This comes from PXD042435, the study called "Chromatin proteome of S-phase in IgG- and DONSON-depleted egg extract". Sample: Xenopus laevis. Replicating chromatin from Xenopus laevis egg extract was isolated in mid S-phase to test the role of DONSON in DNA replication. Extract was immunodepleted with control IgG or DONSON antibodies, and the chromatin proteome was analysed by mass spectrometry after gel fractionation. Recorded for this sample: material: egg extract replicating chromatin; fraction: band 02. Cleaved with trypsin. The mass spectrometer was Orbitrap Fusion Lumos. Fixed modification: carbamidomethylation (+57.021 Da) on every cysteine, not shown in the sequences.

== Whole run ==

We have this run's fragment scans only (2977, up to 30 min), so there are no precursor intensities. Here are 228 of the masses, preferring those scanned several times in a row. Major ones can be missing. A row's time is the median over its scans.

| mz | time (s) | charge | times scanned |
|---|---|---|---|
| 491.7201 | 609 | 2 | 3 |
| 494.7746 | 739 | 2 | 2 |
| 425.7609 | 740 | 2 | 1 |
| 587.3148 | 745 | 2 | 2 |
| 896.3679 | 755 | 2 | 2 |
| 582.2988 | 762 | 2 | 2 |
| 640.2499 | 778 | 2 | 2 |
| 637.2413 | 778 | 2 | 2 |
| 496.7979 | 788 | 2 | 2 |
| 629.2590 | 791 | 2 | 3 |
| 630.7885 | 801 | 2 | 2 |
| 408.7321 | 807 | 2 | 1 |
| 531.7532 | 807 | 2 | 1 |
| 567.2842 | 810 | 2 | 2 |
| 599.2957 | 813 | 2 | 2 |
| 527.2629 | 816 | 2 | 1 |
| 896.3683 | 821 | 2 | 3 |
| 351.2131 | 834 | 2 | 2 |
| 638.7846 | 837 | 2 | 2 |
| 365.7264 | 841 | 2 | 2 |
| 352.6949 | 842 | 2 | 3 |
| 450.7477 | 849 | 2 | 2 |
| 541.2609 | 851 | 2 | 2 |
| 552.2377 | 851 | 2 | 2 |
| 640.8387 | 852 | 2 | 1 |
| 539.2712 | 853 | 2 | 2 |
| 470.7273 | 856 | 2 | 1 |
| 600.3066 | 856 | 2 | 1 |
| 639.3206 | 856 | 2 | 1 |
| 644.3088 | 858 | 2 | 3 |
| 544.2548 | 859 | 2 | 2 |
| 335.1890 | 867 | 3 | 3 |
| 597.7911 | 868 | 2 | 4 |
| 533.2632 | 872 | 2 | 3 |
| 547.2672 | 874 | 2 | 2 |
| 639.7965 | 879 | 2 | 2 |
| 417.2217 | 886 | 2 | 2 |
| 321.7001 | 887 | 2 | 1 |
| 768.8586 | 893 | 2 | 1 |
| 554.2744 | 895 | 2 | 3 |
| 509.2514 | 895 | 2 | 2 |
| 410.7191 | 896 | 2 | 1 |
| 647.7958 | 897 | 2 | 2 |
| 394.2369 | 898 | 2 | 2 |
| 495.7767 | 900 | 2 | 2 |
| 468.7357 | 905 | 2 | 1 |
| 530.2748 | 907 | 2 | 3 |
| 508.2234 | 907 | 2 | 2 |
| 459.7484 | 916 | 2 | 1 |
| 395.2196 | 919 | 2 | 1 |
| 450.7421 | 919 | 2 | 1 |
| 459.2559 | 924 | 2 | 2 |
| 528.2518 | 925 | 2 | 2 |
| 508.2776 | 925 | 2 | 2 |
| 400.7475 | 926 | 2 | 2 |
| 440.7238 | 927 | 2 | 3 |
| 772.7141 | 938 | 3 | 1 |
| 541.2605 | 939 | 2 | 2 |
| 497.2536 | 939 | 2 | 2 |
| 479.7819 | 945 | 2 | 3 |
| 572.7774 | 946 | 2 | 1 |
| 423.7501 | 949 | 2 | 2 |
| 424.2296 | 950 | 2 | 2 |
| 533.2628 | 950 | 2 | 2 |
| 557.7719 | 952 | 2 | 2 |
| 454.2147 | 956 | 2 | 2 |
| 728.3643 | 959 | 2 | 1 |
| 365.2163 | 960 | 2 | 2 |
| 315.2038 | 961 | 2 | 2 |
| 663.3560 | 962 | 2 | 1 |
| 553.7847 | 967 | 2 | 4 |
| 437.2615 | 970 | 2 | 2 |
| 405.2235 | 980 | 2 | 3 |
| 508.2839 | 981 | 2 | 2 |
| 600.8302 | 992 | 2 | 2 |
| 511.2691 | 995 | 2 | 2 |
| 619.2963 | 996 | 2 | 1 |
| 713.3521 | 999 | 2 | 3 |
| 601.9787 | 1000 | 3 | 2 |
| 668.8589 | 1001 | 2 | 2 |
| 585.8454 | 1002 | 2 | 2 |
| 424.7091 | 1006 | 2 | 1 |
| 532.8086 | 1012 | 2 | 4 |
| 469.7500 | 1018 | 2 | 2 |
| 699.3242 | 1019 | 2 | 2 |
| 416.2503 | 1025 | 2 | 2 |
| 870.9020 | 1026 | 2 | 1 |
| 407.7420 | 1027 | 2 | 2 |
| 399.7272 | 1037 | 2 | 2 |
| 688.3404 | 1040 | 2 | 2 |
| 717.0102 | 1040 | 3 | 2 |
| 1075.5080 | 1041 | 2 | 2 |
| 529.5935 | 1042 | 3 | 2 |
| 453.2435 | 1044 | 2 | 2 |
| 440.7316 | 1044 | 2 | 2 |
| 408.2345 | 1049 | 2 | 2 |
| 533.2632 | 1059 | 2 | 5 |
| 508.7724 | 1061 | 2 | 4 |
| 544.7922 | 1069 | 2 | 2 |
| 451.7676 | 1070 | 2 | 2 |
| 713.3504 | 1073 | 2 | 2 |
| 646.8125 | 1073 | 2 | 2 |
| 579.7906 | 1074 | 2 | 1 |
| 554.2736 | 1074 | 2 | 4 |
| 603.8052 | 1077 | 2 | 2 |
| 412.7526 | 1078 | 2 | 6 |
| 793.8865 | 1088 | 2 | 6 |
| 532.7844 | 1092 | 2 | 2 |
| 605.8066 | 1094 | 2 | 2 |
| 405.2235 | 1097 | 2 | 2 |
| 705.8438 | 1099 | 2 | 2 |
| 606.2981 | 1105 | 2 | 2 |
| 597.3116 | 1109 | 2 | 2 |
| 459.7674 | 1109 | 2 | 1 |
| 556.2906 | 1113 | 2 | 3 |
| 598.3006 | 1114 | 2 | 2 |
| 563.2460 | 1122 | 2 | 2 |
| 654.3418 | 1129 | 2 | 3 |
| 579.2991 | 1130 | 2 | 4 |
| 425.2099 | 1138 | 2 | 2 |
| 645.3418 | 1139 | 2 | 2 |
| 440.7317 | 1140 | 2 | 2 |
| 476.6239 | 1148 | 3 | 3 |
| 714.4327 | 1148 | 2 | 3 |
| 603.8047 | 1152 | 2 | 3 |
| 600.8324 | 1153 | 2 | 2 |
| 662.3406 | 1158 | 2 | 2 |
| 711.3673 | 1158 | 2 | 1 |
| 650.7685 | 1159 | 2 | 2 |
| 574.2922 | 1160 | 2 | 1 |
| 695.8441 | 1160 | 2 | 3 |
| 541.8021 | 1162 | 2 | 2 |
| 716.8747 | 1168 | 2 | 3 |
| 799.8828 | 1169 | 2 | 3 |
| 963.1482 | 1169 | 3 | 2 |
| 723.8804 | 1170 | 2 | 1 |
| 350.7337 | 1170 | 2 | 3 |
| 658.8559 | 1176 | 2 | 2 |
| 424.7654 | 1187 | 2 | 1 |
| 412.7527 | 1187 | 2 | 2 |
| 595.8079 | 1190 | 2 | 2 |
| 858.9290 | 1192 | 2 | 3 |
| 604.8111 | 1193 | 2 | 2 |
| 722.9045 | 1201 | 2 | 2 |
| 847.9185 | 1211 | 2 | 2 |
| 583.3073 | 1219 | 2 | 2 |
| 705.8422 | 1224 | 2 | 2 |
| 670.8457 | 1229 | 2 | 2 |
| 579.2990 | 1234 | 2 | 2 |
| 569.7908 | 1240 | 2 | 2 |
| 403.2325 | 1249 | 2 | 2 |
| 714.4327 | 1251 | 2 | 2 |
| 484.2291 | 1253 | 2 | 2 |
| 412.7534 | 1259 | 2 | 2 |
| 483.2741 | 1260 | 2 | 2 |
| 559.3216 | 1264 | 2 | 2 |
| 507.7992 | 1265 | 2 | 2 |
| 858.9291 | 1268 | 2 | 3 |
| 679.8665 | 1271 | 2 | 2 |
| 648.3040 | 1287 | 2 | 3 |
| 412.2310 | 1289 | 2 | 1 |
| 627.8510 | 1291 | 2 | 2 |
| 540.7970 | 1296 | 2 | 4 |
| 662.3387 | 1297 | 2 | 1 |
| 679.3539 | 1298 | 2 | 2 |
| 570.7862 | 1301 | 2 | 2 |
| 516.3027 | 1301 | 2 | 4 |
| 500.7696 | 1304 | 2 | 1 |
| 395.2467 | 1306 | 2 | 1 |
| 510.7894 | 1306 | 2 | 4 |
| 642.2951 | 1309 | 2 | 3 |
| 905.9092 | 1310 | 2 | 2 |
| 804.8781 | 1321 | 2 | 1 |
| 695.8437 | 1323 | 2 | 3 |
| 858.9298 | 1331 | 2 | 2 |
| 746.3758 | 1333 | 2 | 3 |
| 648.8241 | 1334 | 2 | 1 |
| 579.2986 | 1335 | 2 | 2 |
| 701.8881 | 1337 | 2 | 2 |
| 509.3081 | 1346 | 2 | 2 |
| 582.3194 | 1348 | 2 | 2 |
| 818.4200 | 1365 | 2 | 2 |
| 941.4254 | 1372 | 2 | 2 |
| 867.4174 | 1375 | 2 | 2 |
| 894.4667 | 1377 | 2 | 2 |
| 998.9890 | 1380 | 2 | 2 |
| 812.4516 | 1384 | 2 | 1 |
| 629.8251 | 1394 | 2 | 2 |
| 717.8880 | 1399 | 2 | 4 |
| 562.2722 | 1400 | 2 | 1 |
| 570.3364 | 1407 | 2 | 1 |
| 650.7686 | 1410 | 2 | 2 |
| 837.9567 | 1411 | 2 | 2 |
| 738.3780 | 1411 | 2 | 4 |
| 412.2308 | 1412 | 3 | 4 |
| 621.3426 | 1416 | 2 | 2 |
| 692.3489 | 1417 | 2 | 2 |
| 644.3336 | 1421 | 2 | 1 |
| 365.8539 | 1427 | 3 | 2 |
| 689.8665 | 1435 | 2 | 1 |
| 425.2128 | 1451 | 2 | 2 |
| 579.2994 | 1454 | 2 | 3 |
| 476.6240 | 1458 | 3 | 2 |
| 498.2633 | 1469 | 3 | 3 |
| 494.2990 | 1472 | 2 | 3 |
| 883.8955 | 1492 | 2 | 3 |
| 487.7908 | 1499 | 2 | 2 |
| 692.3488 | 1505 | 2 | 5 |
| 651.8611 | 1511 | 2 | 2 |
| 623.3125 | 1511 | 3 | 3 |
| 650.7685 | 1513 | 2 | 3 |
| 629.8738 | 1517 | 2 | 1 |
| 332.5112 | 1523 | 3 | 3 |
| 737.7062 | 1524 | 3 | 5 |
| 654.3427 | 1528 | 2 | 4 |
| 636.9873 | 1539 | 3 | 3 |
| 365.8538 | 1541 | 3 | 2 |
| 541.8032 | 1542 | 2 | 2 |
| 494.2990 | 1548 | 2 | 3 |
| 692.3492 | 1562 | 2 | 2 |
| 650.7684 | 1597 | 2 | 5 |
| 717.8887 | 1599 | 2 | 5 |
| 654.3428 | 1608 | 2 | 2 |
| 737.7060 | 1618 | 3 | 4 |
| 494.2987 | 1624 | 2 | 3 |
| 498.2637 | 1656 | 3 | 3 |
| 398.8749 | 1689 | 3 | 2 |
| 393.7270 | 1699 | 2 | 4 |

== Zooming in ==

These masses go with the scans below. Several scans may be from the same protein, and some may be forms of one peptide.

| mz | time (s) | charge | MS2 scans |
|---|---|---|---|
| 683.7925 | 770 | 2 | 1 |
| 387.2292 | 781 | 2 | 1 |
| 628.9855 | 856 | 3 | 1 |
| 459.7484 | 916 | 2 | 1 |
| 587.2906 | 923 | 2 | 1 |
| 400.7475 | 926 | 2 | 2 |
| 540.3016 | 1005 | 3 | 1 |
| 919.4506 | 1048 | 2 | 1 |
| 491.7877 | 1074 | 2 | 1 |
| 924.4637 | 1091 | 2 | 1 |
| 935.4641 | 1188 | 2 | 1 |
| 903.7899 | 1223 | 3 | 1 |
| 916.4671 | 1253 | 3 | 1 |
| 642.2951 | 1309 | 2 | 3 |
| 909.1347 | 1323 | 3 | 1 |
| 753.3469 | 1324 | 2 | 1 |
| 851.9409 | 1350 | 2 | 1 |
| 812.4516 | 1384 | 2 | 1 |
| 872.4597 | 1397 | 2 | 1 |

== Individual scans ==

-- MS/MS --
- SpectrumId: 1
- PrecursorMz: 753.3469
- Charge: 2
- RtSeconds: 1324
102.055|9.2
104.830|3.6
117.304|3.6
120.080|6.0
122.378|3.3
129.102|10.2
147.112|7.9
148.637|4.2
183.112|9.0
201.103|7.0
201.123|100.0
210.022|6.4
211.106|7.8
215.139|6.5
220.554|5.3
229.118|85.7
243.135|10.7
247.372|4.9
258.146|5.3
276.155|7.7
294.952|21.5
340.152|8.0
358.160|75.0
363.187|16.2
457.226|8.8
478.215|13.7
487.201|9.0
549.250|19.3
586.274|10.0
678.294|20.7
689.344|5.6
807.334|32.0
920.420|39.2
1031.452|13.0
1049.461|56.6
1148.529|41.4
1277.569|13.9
Plausible peptides:
1. DLEVELEEADSEK (99%)
Protein: Protein ELYS (ahctf1, Q5U249)
Fragment assignments: 201.123 is a2 | 229.118 is b2 | 358.160 is b3 | 1049.461 is y9 | 1148.529 is y10 | 920.420 is y8 | 807.334 is y7 | 678.294 is y6 | 549.250 is y5 | 363.187 is y3 | 1277.569 is y11 | 478.215 is y4 | 1031.452 is y9-H2O | 243.135 is internal LE | 129.102 is y1-H2O | 586.274 is b5 | 102.055 is immonium E | 457.226 is b4 | 340.152 is b3-H2O | 147.112 is y1 | 211.106 is b2-H2O | 276.155 is y2 | 215.139 is internal LE-CO | 258.146 is y2-H2O

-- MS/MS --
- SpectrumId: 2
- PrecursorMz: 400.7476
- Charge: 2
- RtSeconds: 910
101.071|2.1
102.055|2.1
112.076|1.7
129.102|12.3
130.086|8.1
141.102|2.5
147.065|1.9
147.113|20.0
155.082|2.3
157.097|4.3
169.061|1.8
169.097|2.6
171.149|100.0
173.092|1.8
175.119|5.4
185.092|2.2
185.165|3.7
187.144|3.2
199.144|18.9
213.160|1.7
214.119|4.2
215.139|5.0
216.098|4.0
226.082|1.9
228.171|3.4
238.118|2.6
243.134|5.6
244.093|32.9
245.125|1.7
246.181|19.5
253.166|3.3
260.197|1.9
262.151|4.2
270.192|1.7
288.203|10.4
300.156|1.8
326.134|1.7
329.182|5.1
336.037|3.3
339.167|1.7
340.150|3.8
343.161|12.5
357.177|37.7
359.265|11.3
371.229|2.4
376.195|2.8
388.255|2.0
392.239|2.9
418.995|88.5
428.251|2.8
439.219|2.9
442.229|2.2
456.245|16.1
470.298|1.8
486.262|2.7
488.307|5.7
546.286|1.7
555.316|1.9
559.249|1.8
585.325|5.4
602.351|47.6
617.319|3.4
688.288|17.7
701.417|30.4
Plausible peptides:
1. VVNELVK (95%)
Protein: Protein ELYS (ahctf1, Q5U249)
Fragment assignments: 171.149 is a2 | 602.351 is y5 | 357.177 is internal NEL | 244.093 is internal NE | 701.417 is y6 | 147.113 is y1 | 246.181 is y2 | 199.144 is b2 | 456.245 is internal VNEL | 343.161 is internal VNE | 129.102 is y1-H2O | 359.265 is y3 | 130.086 is y1-NH3 | 488.307 is y4 | 243.134 is internal EL | 585.325 is y5-NH3 | 215.139 is internal EL-CO | 214.119 is internal VN | 216.098 is internal NE-CO | 185.165 is internal LV-CO | 228.171 is y2-H2O | 442.229 is b4 | 102.055 is immonium E | 555.316 is b5 | 226.082 is internal NE-H2O | 470.298 is y4-H2O | 213.160 is internal LV | 339.167 is internal NEL-H2O

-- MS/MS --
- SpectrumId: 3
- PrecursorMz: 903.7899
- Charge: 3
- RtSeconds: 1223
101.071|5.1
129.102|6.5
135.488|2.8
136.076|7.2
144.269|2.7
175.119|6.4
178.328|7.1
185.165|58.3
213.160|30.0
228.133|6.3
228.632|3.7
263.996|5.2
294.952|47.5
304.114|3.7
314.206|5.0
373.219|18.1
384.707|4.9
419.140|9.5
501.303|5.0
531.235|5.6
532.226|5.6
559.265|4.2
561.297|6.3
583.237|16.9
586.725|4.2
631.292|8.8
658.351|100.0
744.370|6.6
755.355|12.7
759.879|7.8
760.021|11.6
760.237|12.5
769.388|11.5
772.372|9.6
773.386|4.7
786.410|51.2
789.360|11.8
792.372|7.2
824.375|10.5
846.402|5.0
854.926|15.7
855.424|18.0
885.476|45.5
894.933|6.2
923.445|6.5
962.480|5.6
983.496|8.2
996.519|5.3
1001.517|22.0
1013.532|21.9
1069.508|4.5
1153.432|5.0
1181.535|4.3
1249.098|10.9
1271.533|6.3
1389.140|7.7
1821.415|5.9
Plausible peptides:
1. VITSDDLKEPPSGEDLQVQPSTPTR (99%)
Protein: Protein ELYS (ahctf1, Q5U249)
Fragment assignments: 658.351 is y6 | 185.165 is a2 | 786.410 is y7 | 885.476 is y8 | 213.160 is b2 | 1001.517 is b9 | 1013.532 is y9 | 373.219 is y3 | 855.424 is y16²⁺ isotope | 583.237 is internal PPSGED | 854.926 is y16²⁺ | 769.388 is y7-NH3 | 1249.098 is y23²⁺ | 419.140 is internal TSDD | 631.292 is b6 | 983.496 is y18²⁺ | 792.372 is b15²⁺ | 744.370 is b7 | 175.119 is y1 | 561.297 is y5 | 228.133 is internal QV | 962.480 is b18²⁺ | 996.519 is y9-NH3 | 101.071 is immonium Q | 314.206 is b3 | 384.707 is y7-H2O²⁺ | 228.632 is y4-H2O²⁺ | 304.114 is internal TSD

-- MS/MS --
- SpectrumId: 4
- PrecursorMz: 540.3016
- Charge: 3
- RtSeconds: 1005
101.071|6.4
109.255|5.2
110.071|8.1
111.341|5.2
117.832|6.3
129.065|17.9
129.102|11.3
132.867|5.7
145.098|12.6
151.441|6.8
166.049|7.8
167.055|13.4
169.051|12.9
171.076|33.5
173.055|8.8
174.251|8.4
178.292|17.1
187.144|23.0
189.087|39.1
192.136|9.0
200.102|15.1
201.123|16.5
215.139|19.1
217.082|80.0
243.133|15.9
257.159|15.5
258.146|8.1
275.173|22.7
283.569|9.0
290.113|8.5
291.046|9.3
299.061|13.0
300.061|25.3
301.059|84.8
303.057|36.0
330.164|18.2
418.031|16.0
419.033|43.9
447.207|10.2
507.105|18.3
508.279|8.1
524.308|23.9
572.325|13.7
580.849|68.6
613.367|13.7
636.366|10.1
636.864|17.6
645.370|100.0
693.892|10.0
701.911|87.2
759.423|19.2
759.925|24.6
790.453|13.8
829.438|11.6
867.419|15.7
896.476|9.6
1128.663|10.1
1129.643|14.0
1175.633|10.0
Plausible peptides:
1. TDLELTRPPIAHQK (99%)
Protein: Protein ELYS (ahctf1, Q5U249)
Fragment assignments: 645.370 is y11²⁺ | 701.911 is y12²⁺ | 217.082 is b2 | 580.849 is y10²⁺ | 189.087 is a2 | 759.925 is y13²⁺ isotope | 524.308 is y9²⁺ | 187.144 is internal LT-CO | 275.173 is y2 | 759.423 is y13²⁺ | 215.139 is internal LT | 330.164 is b3 | 636.864 is y11-NH3²⁺ | 243.133 is internal LE | 257.159 is y2-H2O | 790.453 is y7 | 572.325 is y10-NH3²⁺ | 829.438 is b7 | 129.102 is y1-H2O | 636.366 is y11-H2O²⁺ | 110.071 is immonium H | 258.146 is y2-NH3 | 101.071 is immonium Q

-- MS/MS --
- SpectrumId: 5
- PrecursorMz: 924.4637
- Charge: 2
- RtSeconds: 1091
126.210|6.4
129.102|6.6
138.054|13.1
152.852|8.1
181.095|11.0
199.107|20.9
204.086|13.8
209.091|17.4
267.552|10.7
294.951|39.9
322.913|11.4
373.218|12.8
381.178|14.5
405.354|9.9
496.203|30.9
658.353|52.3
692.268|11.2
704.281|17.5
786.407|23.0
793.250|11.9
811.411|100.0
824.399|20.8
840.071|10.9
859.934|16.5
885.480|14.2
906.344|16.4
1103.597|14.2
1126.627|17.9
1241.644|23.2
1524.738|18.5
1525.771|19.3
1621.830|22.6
Plausible peptides:
1. EPPPGEDLQVQPSTPTR (99%)
Protein: Protein ELYS (ahctf1, Q5U249)
Fragment assignments: 811.411 is y15²⁺ | 658.353 is y6 | 496.203 is internal PPGED | 1241.644 is y11 | 786.407 is y7 | 1621.830 is y15 | 199.107 is a2 | 1524.738 is y14 | 1126.627 is y10 | 704.281 is b7-H2O | 209.091 is b2-H2O | 859.934 is y16²⁺ | 381.178 is internal PPGE | 885.480 is y8 | 373.218 is y3

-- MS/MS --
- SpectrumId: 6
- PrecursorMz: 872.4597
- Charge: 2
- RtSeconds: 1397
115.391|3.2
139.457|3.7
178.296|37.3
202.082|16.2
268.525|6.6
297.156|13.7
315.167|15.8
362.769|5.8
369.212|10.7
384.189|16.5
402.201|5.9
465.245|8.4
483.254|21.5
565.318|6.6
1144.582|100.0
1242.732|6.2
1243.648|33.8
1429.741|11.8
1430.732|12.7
Plausible peptides:
1. NSISVVPEEELTLGTR (90%)
Protein: Protein ELYS (ahctf1, Q5U249)
Fragment assignments: 1144.582 is y10 | 1243.648 is y11 | 483.254 is b5-H2O | 384.189 is b4-H2O | 202.082 is b2 | 315.167 is b3 | 297.156 is b3-H2O | 1430.732 is y13 isotope | 1429.741 is y13 | 402.201 is b4

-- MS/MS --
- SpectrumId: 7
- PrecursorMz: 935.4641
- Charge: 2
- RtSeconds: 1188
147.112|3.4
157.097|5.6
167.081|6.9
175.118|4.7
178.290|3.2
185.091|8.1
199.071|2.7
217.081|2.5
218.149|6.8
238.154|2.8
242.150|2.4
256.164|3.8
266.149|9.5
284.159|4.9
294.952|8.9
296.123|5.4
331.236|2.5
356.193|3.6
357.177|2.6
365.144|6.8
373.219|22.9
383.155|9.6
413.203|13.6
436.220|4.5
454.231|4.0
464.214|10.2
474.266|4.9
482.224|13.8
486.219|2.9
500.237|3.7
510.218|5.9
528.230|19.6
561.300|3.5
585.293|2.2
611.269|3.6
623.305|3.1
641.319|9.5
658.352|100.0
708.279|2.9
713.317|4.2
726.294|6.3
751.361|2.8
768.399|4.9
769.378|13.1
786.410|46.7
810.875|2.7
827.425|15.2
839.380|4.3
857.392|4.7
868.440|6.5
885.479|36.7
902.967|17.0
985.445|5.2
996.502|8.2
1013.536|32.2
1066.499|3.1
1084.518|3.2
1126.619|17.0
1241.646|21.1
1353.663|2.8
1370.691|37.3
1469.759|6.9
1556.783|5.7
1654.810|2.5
Plausible peptides:
1. ESPSVEDLQVQPSTPTR (99%)
Protein: Protein ELYS (ahctf1, Q5U249)
Fragment assignments: 658.352 is y6 | 786.410 is y7 | 1370.691 is y12 | 885.479 is y8 | 1013.536 is y9 | 373.219 is y3 | 1241.646 is y11 | 528.230 is internal PSVED | 1126.619 is y10 | 827.425 is y15²⁺ | 482.224 is b5-H2O | 413.203 is internal PSVE | 769.378 is y7-NH3 | 383.155 is b4-H2O | 641.319 is y6-NH3 | 266.149 is internal PSV-H2O | 996.502 is y9-NH3 | 185.091 is internal SP | 1469.759 is y13 | 167.081 is internal SP-H2O | 726.294 is b7-H2O | 1556.783 is y14 | 157.097 is internal SP-CO | 296.123 is b3-H2O | 985.445 is b9 | 474.266 is y4 | 284.159 is internal PSV | 768.399 is y7-H2O | 175.118 is y1 | 857.392 is b8 | 839.380 is b8-H2O | 500.237 is b5 | 611.269 is b6-H2O | 356.193 is y3-NH3 | 561.300 is y5 | 1084.518 is b10 | 1066.499 is b10-H2O | 486.219 is internal EDLQ | 1353.663 is y12-NH3 | 199.071 is b2-H2O | 357.177 is internal DLQ | 217.081 is b2 | 242.150 is internal LQ

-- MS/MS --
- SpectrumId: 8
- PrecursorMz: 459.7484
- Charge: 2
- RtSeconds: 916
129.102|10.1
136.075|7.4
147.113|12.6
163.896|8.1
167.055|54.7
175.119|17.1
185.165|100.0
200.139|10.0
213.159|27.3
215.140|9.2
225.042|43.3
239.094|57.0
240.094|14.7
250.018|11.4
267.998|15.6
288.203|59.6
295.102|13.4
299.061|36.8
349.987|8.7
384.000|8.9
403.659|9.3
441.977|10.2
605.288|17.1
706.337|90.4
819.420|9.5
Plausible peptides:
1. VITSDDLR (90%)
Protein: Protein ELYS (ahctf1, Q5U249)
Fragment assignments: 185.165 is a2 | 706.337 is y6 | 288.203 is y2 | 213.159 is b2 | 605.288 is y5 | 175.119 is y1 | 819.420 is y7 | 215.140 is internal IT

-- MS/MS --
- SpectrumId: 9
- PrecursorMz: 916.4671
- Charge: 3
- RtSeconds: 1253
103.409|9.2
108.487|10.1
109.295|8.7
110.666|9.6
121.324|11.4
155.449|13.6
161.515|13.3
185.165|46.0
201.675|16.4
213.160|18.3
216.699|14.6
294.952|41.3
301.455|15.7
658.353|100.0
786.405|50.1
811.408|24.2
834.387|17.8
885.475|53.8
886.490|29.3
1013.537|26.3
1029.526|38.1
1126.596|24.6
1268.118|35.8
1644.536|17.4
Relative to scan 5, the neutral mass is about 899.47 Da heavier. The peaks in common include that scan's y6, y7, y8 and y15²⁺.
Plausible peptides:
1. VITSDDLREPPPGEDLQVQPSTPTR (90%)
Protein: Protein ELYS (ahctf1, Q5U249)
Fragment assignments: 658.353 is y6 | 885.475 is y8 | 786.405 is y7 | 185.165 is a2 | 1029.526 is b9 | 1268.118 is y23²⁺ | 1013.537 is y9 | 811.408 is y15²⁺ | 213.160 is b2

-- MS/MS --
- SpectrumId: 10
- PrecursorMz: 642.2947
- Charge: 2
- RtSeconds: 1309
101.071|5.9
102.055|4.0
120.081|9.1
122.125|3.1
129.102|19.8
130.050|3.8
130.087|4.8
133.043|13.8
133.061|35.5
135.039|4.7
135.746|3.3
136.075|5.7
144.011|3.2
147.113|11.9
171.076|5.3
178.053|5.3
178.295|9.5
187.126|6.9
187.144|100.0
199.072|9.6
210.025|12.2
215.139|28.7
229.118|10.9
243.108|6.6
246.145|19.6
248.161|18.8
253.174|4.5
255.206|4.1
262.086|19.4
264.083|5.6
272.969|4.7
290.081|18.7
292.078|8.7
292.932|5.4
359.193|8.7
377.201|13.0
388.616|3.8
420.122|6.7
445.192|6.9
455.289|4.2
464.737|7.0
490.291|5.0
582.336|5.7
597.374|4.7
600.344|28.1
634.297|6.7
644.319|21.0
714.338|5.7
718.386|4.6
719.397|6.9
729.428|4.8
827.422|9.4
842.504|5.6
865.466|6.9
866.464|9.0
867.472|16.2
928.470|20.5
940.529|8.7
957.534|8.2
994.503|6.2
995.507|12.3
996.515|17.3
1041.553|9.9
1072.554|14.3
Plausible peptides:
1. CEEFDLIETK (99%)
Protein: Protein ELYS (ahctf1, Q5U249)
Fragment assignments: 129.102 is y1-H2O | 262.086 is a2 | 248.161 is y2 | 290.081 is b2 | 133.043 is a1 | 377.201 is y3 | 147.113 is y1 | 120.081 is immonium F | 359.193 is y3-H2O | 865.466 is y7 | 994.503 is y8 | 490.291 is y4 | 130.087 is y1-NH3 | 718.386 is y6 | 102.055 is immonium E

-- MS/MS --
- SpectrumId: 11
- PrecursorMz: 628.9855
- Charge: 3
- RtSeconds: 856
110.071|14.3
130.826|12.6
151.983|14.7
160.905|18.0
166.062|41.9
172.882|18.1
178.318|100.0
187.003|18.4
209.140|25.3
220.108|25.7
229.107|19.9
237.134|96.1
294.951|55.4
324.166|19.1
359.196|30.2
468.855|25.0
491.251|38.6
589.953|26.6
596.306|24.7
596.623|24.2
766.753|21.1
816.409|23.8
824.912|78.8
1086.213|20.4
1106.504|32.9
Plausible peptides:
1. VHSSLAIADEENKTNTR (90%)
Protein: Protein ELYS (ahctf1, Q5U249)
Fragment assignments: 237.134 is b2 | 824.912 is y15²⁺ | 491.251 is y4 | 1106.504 is y9 | 209.140 is a2 | 324.166 is b3 | 110.071 is immonium H

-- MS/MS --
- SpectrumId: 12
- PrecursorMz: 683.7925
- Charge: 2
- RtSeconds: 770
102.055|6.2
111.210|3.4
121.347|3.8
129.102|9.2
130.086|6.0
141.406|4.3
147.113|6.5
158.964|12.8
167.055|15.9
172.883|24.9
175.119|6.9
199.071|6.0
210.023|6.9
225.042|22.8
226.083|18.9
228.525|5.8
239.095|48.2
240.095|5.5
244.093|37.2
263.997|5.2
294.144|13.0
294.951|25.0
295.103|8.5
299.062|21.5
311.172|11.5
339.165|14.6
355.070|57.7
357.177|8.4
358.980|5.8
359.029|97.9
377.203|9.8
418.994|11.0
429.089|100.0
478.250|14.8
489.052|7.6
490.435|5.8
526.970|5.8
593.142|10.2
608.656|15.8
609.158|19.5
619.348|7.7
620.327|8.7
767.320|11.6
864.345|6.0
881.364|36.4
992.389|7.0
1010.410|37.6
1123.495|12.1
Plausible peptides:
1. ENIENCETTEK (99%)
Protein: Protein ELYS (ahctf1, Q5U249)
Fragment assignments: 1010.410 is y8 | 244.093 is b2 | 881.364 is y7 | 226.083 is b2-H2O | 478.250 is y4 | 339.165 is b3-H2O | 1123.495 is y9 | 767.320 is y6 | 377.203 is y3 | 129.102 is y1-H2O | 357.177 is b3 | 147.113 is y1 | 102.055 is a1 | 130.086 is y1-NH3 | 864.345 is y7-NH3

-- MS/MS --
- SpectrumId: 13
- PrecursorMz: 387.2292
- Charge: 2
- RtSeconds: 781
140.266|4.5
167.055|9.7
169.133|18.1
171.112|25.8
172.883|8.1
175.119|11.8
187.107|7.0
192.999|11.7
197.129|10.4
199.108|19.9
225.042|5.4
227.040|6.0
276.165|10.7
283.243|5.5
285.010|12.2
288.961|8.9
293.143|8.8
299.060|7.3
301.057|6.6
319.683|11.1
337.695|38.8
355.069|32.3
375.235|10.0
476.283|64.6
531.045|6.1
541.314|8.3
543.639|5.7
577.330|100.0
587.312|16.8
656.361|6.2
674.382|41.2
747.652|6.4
Plausible peptides:
1. VPTTVTR (99%)
Protein: Protein ELYS (ahctf1, Q5U249)
Fragment assignments: 577.330 is y5 | 476.283 is y4 | 674.382 is y6 | 337.695 is y6²⁺ | 171.112 is internal PT-CO | 199.108 is internal PT | 169.133 is a2 | 175.119 is y1 | 276.165 is y2 | 197.129 is b2 | 375.235 is y3

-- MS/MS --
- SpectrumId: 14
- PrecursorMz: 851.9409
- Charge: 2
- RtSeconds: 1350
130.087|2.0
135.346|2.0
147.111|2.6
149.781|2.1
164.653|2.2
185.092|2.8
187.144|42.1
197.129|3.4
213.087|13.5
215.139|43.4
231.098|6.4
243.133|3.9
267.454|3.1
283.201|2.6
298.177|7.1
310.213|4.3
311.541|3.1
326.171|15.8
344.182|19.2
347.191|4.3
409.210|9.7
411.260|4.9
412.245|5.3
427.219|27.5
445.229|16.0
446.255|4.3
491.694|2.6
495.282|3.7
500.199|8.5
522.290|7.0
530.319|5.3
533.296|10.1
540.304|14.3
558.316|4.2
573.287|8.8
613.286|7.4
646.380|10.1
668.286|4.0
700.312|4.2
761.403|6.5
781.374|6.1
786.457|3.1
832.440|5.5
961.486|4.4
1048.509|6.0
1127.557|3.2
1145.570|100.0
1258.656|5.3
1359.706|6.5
Plausible peptides:
1. TLETLPSEADLSVAEK (99%)
Protein: Protein ELYS (ahctf1, Q5U249)
Fragment assignments: 1145.570 is y11 | 215.139 is b2 | 187.144 is a2 | 427.219 is b4-H2O | 344.182 is b3 | 445.229 is b4 | 326.171 is b3-H2O | 540.304 is b5-H2O | 213.087 is internal ET-H2O | 646.380 is y6 | 533.296 is y5 | 573.287 is y11²⁺ | 500.199 is internal PSEAD | 613.286 is internal PSEADL | 298.177 is internal LPS | 1359.706 is y13 | 761.403 is y7 | 231.098 is internal ET | 1048.509 is y10 | 832.440 is y8 | 530.319 is a5 | 1258.656 is y12 | 961.486 is y9 | 446.255 is y4 | 347.191 is y3 | 558.316 is b5 | 243.133 is internal LE | 197.129 is b2-H2O | 1127.557 is y11-H2O | 185.092 is internal PS | 147.111 is y1 | 130.087 is y1-NH3

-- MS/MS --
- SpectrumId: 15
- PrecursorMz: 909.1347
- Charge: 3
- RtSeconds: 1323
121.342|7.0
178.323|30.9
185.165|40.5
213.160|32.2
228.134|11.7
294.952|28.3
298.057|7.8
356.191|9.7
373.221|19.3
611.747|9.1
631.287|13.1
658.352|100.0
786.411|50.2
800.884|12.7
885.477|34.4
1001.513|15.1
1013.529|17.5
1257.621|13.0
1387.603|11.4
Plausible peptides:
1. VITSDDIKEPLSGEDLQVQPSTPTR (90%)
Protein: Protein ELYS (ahctf1, Q5U249)
Fragment assignments: 658.352 is y6 | 786.411 is y7 | 185.165 is a2 | 885.477 is y8 | 213.160 is b2 | 373.221 is y3 | 1013.529 is y9 | 1001.513 is b9 | 631.287 is b6 | 228.134 is internal QV | 356.191 is y3-NH3

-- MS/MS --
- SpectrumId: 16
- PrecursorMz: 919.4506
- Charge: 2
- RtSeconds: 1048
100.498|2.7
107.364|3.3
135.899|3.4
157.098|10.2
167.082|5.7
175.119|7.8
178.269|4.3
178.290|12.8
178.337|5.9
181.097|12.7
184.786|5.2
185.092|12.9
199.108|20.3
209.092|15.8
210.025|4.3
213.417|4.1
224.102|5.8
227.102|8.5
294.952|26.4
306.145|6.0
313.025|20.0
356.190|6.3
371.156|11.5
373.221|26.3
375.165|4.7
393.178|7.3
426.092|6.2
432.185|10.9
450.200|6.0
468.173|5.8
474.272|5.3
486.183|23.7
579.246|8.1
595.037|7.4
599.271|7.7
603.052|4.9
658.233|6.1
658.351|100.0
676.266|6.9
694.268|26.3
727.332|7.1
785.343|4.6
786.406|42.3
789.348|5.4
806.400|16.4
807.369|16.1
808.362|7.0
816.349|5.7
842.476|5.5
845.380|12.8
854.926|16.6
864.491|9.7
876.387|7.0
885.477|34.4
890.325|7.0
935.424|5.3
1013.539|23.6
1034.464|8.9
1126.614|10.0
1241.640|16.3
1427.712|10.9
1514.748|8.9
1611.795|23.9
Compared with scan 3, this peptide measures about 871.46 Da lighter. Recurring here: that scan's y1, y3, y6, y7, y8, y9 and y16²⁺.
Plausible peptides:
1. EPPSGEDLQVQPSTPTR (99%)
Protein: Protein ELYS (ahctf1, Q5U249)
Fragment assignments: 658.351 is y6 | 786.406 is y7 | 885.477 is y8 | 694.268 is b7-H2O | 373.221 is y3 | 1611.795 is y15 | 486.183 is internal PSGED | 1013.539 is y9 | 199.108 is a2 | 854.926 is y16²⁺ | 806.400 is y15²⁺ | 1241.640 is y11 | 209.092 is b2-H2O | 185.092 is internal PS | 371.156 is internal PSGE | 1427.712 is y13 | 157.098 is internal PS-CO | 1126.614 is y10 | 1514.748 is y14 | 227.102 is b2 | 579.246 is b6-H2O | 175.119 is y1 | 599.271 is internal PSGEDL | 393.178 is b4-H2O | 356.190 is y3-NH3 | 306.145 is b3-H2O | 450.200 is b5-H2O | 167.082 is internal PS-H2O | 474.272 is y4

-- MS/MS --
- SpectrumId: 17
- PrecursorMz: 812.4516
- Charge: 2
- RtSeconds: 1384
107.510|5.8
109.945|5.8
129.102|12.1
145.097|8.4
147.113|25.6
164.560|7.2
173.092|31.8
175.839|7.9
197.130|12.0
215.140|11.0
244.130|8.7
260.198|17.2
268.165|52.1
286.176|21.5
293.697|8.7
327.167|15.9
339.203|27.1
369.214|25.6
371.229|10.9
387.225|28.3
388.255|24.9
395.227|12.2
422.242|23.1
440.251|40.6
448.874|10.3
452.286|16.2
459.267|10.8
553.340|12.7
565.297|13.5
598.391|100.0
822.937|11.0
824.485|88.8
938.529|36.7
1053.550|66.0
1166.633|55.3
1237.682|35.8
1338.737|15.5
Plausible peptides:
1. ATLTALDNPEPLQIK (99%)
Protein: Protein ELYS (ahctf1, Q5U249)
Fragment assignments: 598.391 is y5 | 824.485 is y7 | 1053.550 is y9 | 1166.633 is y10 | 268.165 is b3-H2O | 440.251 is b5-H2O | 938.529 is y8 | 1237.682 is y11 | 173.092 is b2 | 387.225 is b4 | 339.203 is internal PLQ | 369.214 is b4-H2O | 147.113 is y1 | 388.255 is y3 | 286.176 is b3 | 260.198 is y2 | 452.286 is internal PLQI | 1338.737 is y12 | 565.297 is internal PEPLQ | 553.340 is b6-H2O | 129.102 is y1-H2O | 197.130 is internal TL-H2O | 215.140 is internal TL | 371.229 is y3-NH3 | 145.097 is a2

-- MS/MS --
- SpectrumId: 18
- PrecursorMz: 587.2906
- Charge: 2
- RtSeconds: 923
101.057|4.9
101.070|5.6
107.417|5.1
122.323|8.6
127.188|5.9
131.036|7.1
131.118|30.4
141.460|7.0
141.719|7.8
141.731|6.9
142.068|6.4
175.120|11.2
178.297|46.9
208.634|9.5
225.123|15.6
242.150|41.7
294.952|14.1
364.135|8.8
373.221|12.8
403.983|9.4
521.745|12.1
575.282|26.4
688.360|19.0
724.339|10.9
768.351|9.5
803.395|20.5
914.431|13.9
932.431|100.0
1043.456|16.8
Plausible peptides:
1. IQEDLSDTPR (99%)
Protein: Protein ELYS (ahctf1, Q5U249)
Fragment assignments: 932.431 is y8 | 242.150 is b2 | 575.282 is y5 | 803.395 is y7 | 688.360 is y6 | 1043.456 is y9-NH3 | 225.123 is b2-NH3 | 914.431 is y8-H2O | 373.221 is y3 | 521.745 is y9-H2O²⁺ | 175.120 is y1 | 101.070 is immonium Q

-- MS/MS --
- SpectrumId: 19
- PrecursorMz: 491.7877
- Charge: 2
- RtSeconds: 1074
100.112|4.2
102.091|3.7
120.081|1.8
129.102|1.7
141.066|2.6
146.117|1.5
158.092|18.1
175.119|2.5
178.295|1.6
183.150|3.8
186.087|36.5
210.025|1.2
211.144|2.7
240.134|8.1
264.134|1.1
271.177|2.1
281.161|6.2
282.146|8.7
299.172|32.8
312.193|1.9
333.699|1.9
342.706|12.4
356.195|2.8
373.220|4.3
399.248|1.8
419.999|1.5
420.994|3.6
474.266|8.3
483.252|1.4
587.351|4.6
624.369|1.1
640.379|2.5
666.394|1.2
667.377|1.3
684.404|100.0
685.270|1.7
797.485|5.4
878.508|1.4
Plausible peptides:
1. NALPLTPTR (99%)
Protein: Protein ELYS (ahctf1, Q5U249)
Fragment assignments: 684.404 is y6 | 186.087 is b2 | 299.172 is b3 | 158.092 is a2 | 342.706 is y6²⁺ | 282.146 is b3-NH3 | 474.266 is y4 | 281.161 is b3-H2O | 797.485 is y7 | 587.351 is y5 | 373.220 is y3 | 183.150 is internal LP-CO | 356.195 is y3-NH3 | 211.144 is internal LP | 175.119 is y1 | 271.177 is a3 | 333.699 is y6-H2O²⁺ | 312.193 is internal PLT | 399.248 is y7²⁺ | 667.377 is y6-NH3 | 666.394 is y6-H2O

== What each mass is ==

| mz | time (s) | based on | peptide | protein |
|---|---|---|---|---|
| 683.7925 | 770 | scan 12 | ENIENCETTEK | ahctf1 |
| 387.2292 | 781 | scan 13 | VPTTVTR | ahctf1 |
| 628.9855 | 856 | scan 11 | VHSSLAIADEENKTNTR | ahctf1 |
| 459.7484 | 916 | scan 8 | VITSDDLR | ahctf1 |
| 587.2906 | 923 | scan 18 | IQEDLSDTPR | ahctf1 |
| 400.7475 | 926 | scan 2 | VVNELVK | ahctf1 |
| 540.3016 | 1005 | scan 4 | TDLELTRPPIAHQK | ahctf1 |
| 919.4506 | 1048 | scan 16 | EPPSGEDLQVQPSTPTR | ahctf1 |
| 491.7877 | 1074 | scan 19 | NALPLTPTR | ahctf1 |
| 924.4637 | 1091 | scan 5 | EPPPGEDLQVQPSTPTR | ahctf1 |
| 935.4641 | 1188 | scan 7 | ESPSVEDLQVQPSTPTR | ahctf1 |
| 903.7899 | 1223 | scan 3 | VITSDDLKEPPSGEDLQVQPSTPTR | ahctf1 |
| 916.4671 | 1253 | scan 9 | VITSDDLREPPPGEDLQVQPSTPTR | ahctf1 |
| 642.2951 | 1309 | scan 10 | CEEFDLIETK | ahctf1 |
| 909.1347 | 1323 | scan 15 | VITSDDIKEPLSGEDLQVQPSTPTR | ahctf1 |
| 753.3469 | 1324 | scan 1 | DLEVELEEADSEK | ahctf1 |
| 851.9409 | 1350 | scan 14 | TLETLPSEADLSVAEK | ahctf1 |
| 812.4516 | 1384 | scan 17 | ATLTALDNPEPLQIK | ahctf1 |
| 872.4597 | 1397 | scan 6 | NSISVVPEEELTLGTR | ahctf1 |

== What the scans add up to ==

- Scans 1, 2, 3, 4, 5, 6, 7, 8, 9, 10, 11, 12, 13, 14, 15, 16, 17, 18 and 19: 19 peptides of Protein ELYS (ahctf1, Q5U249). These scans cover residues 1471-1500, 1574-1587, 1594-1604, 1621-1636, 1768-1783, 1789-1820, 1826-1850, 1856-1880, 1894-1910, 1946-1970, 2021-2029, 2086-2092, 2140-2149 and 2224-2240 of its 2408 residues.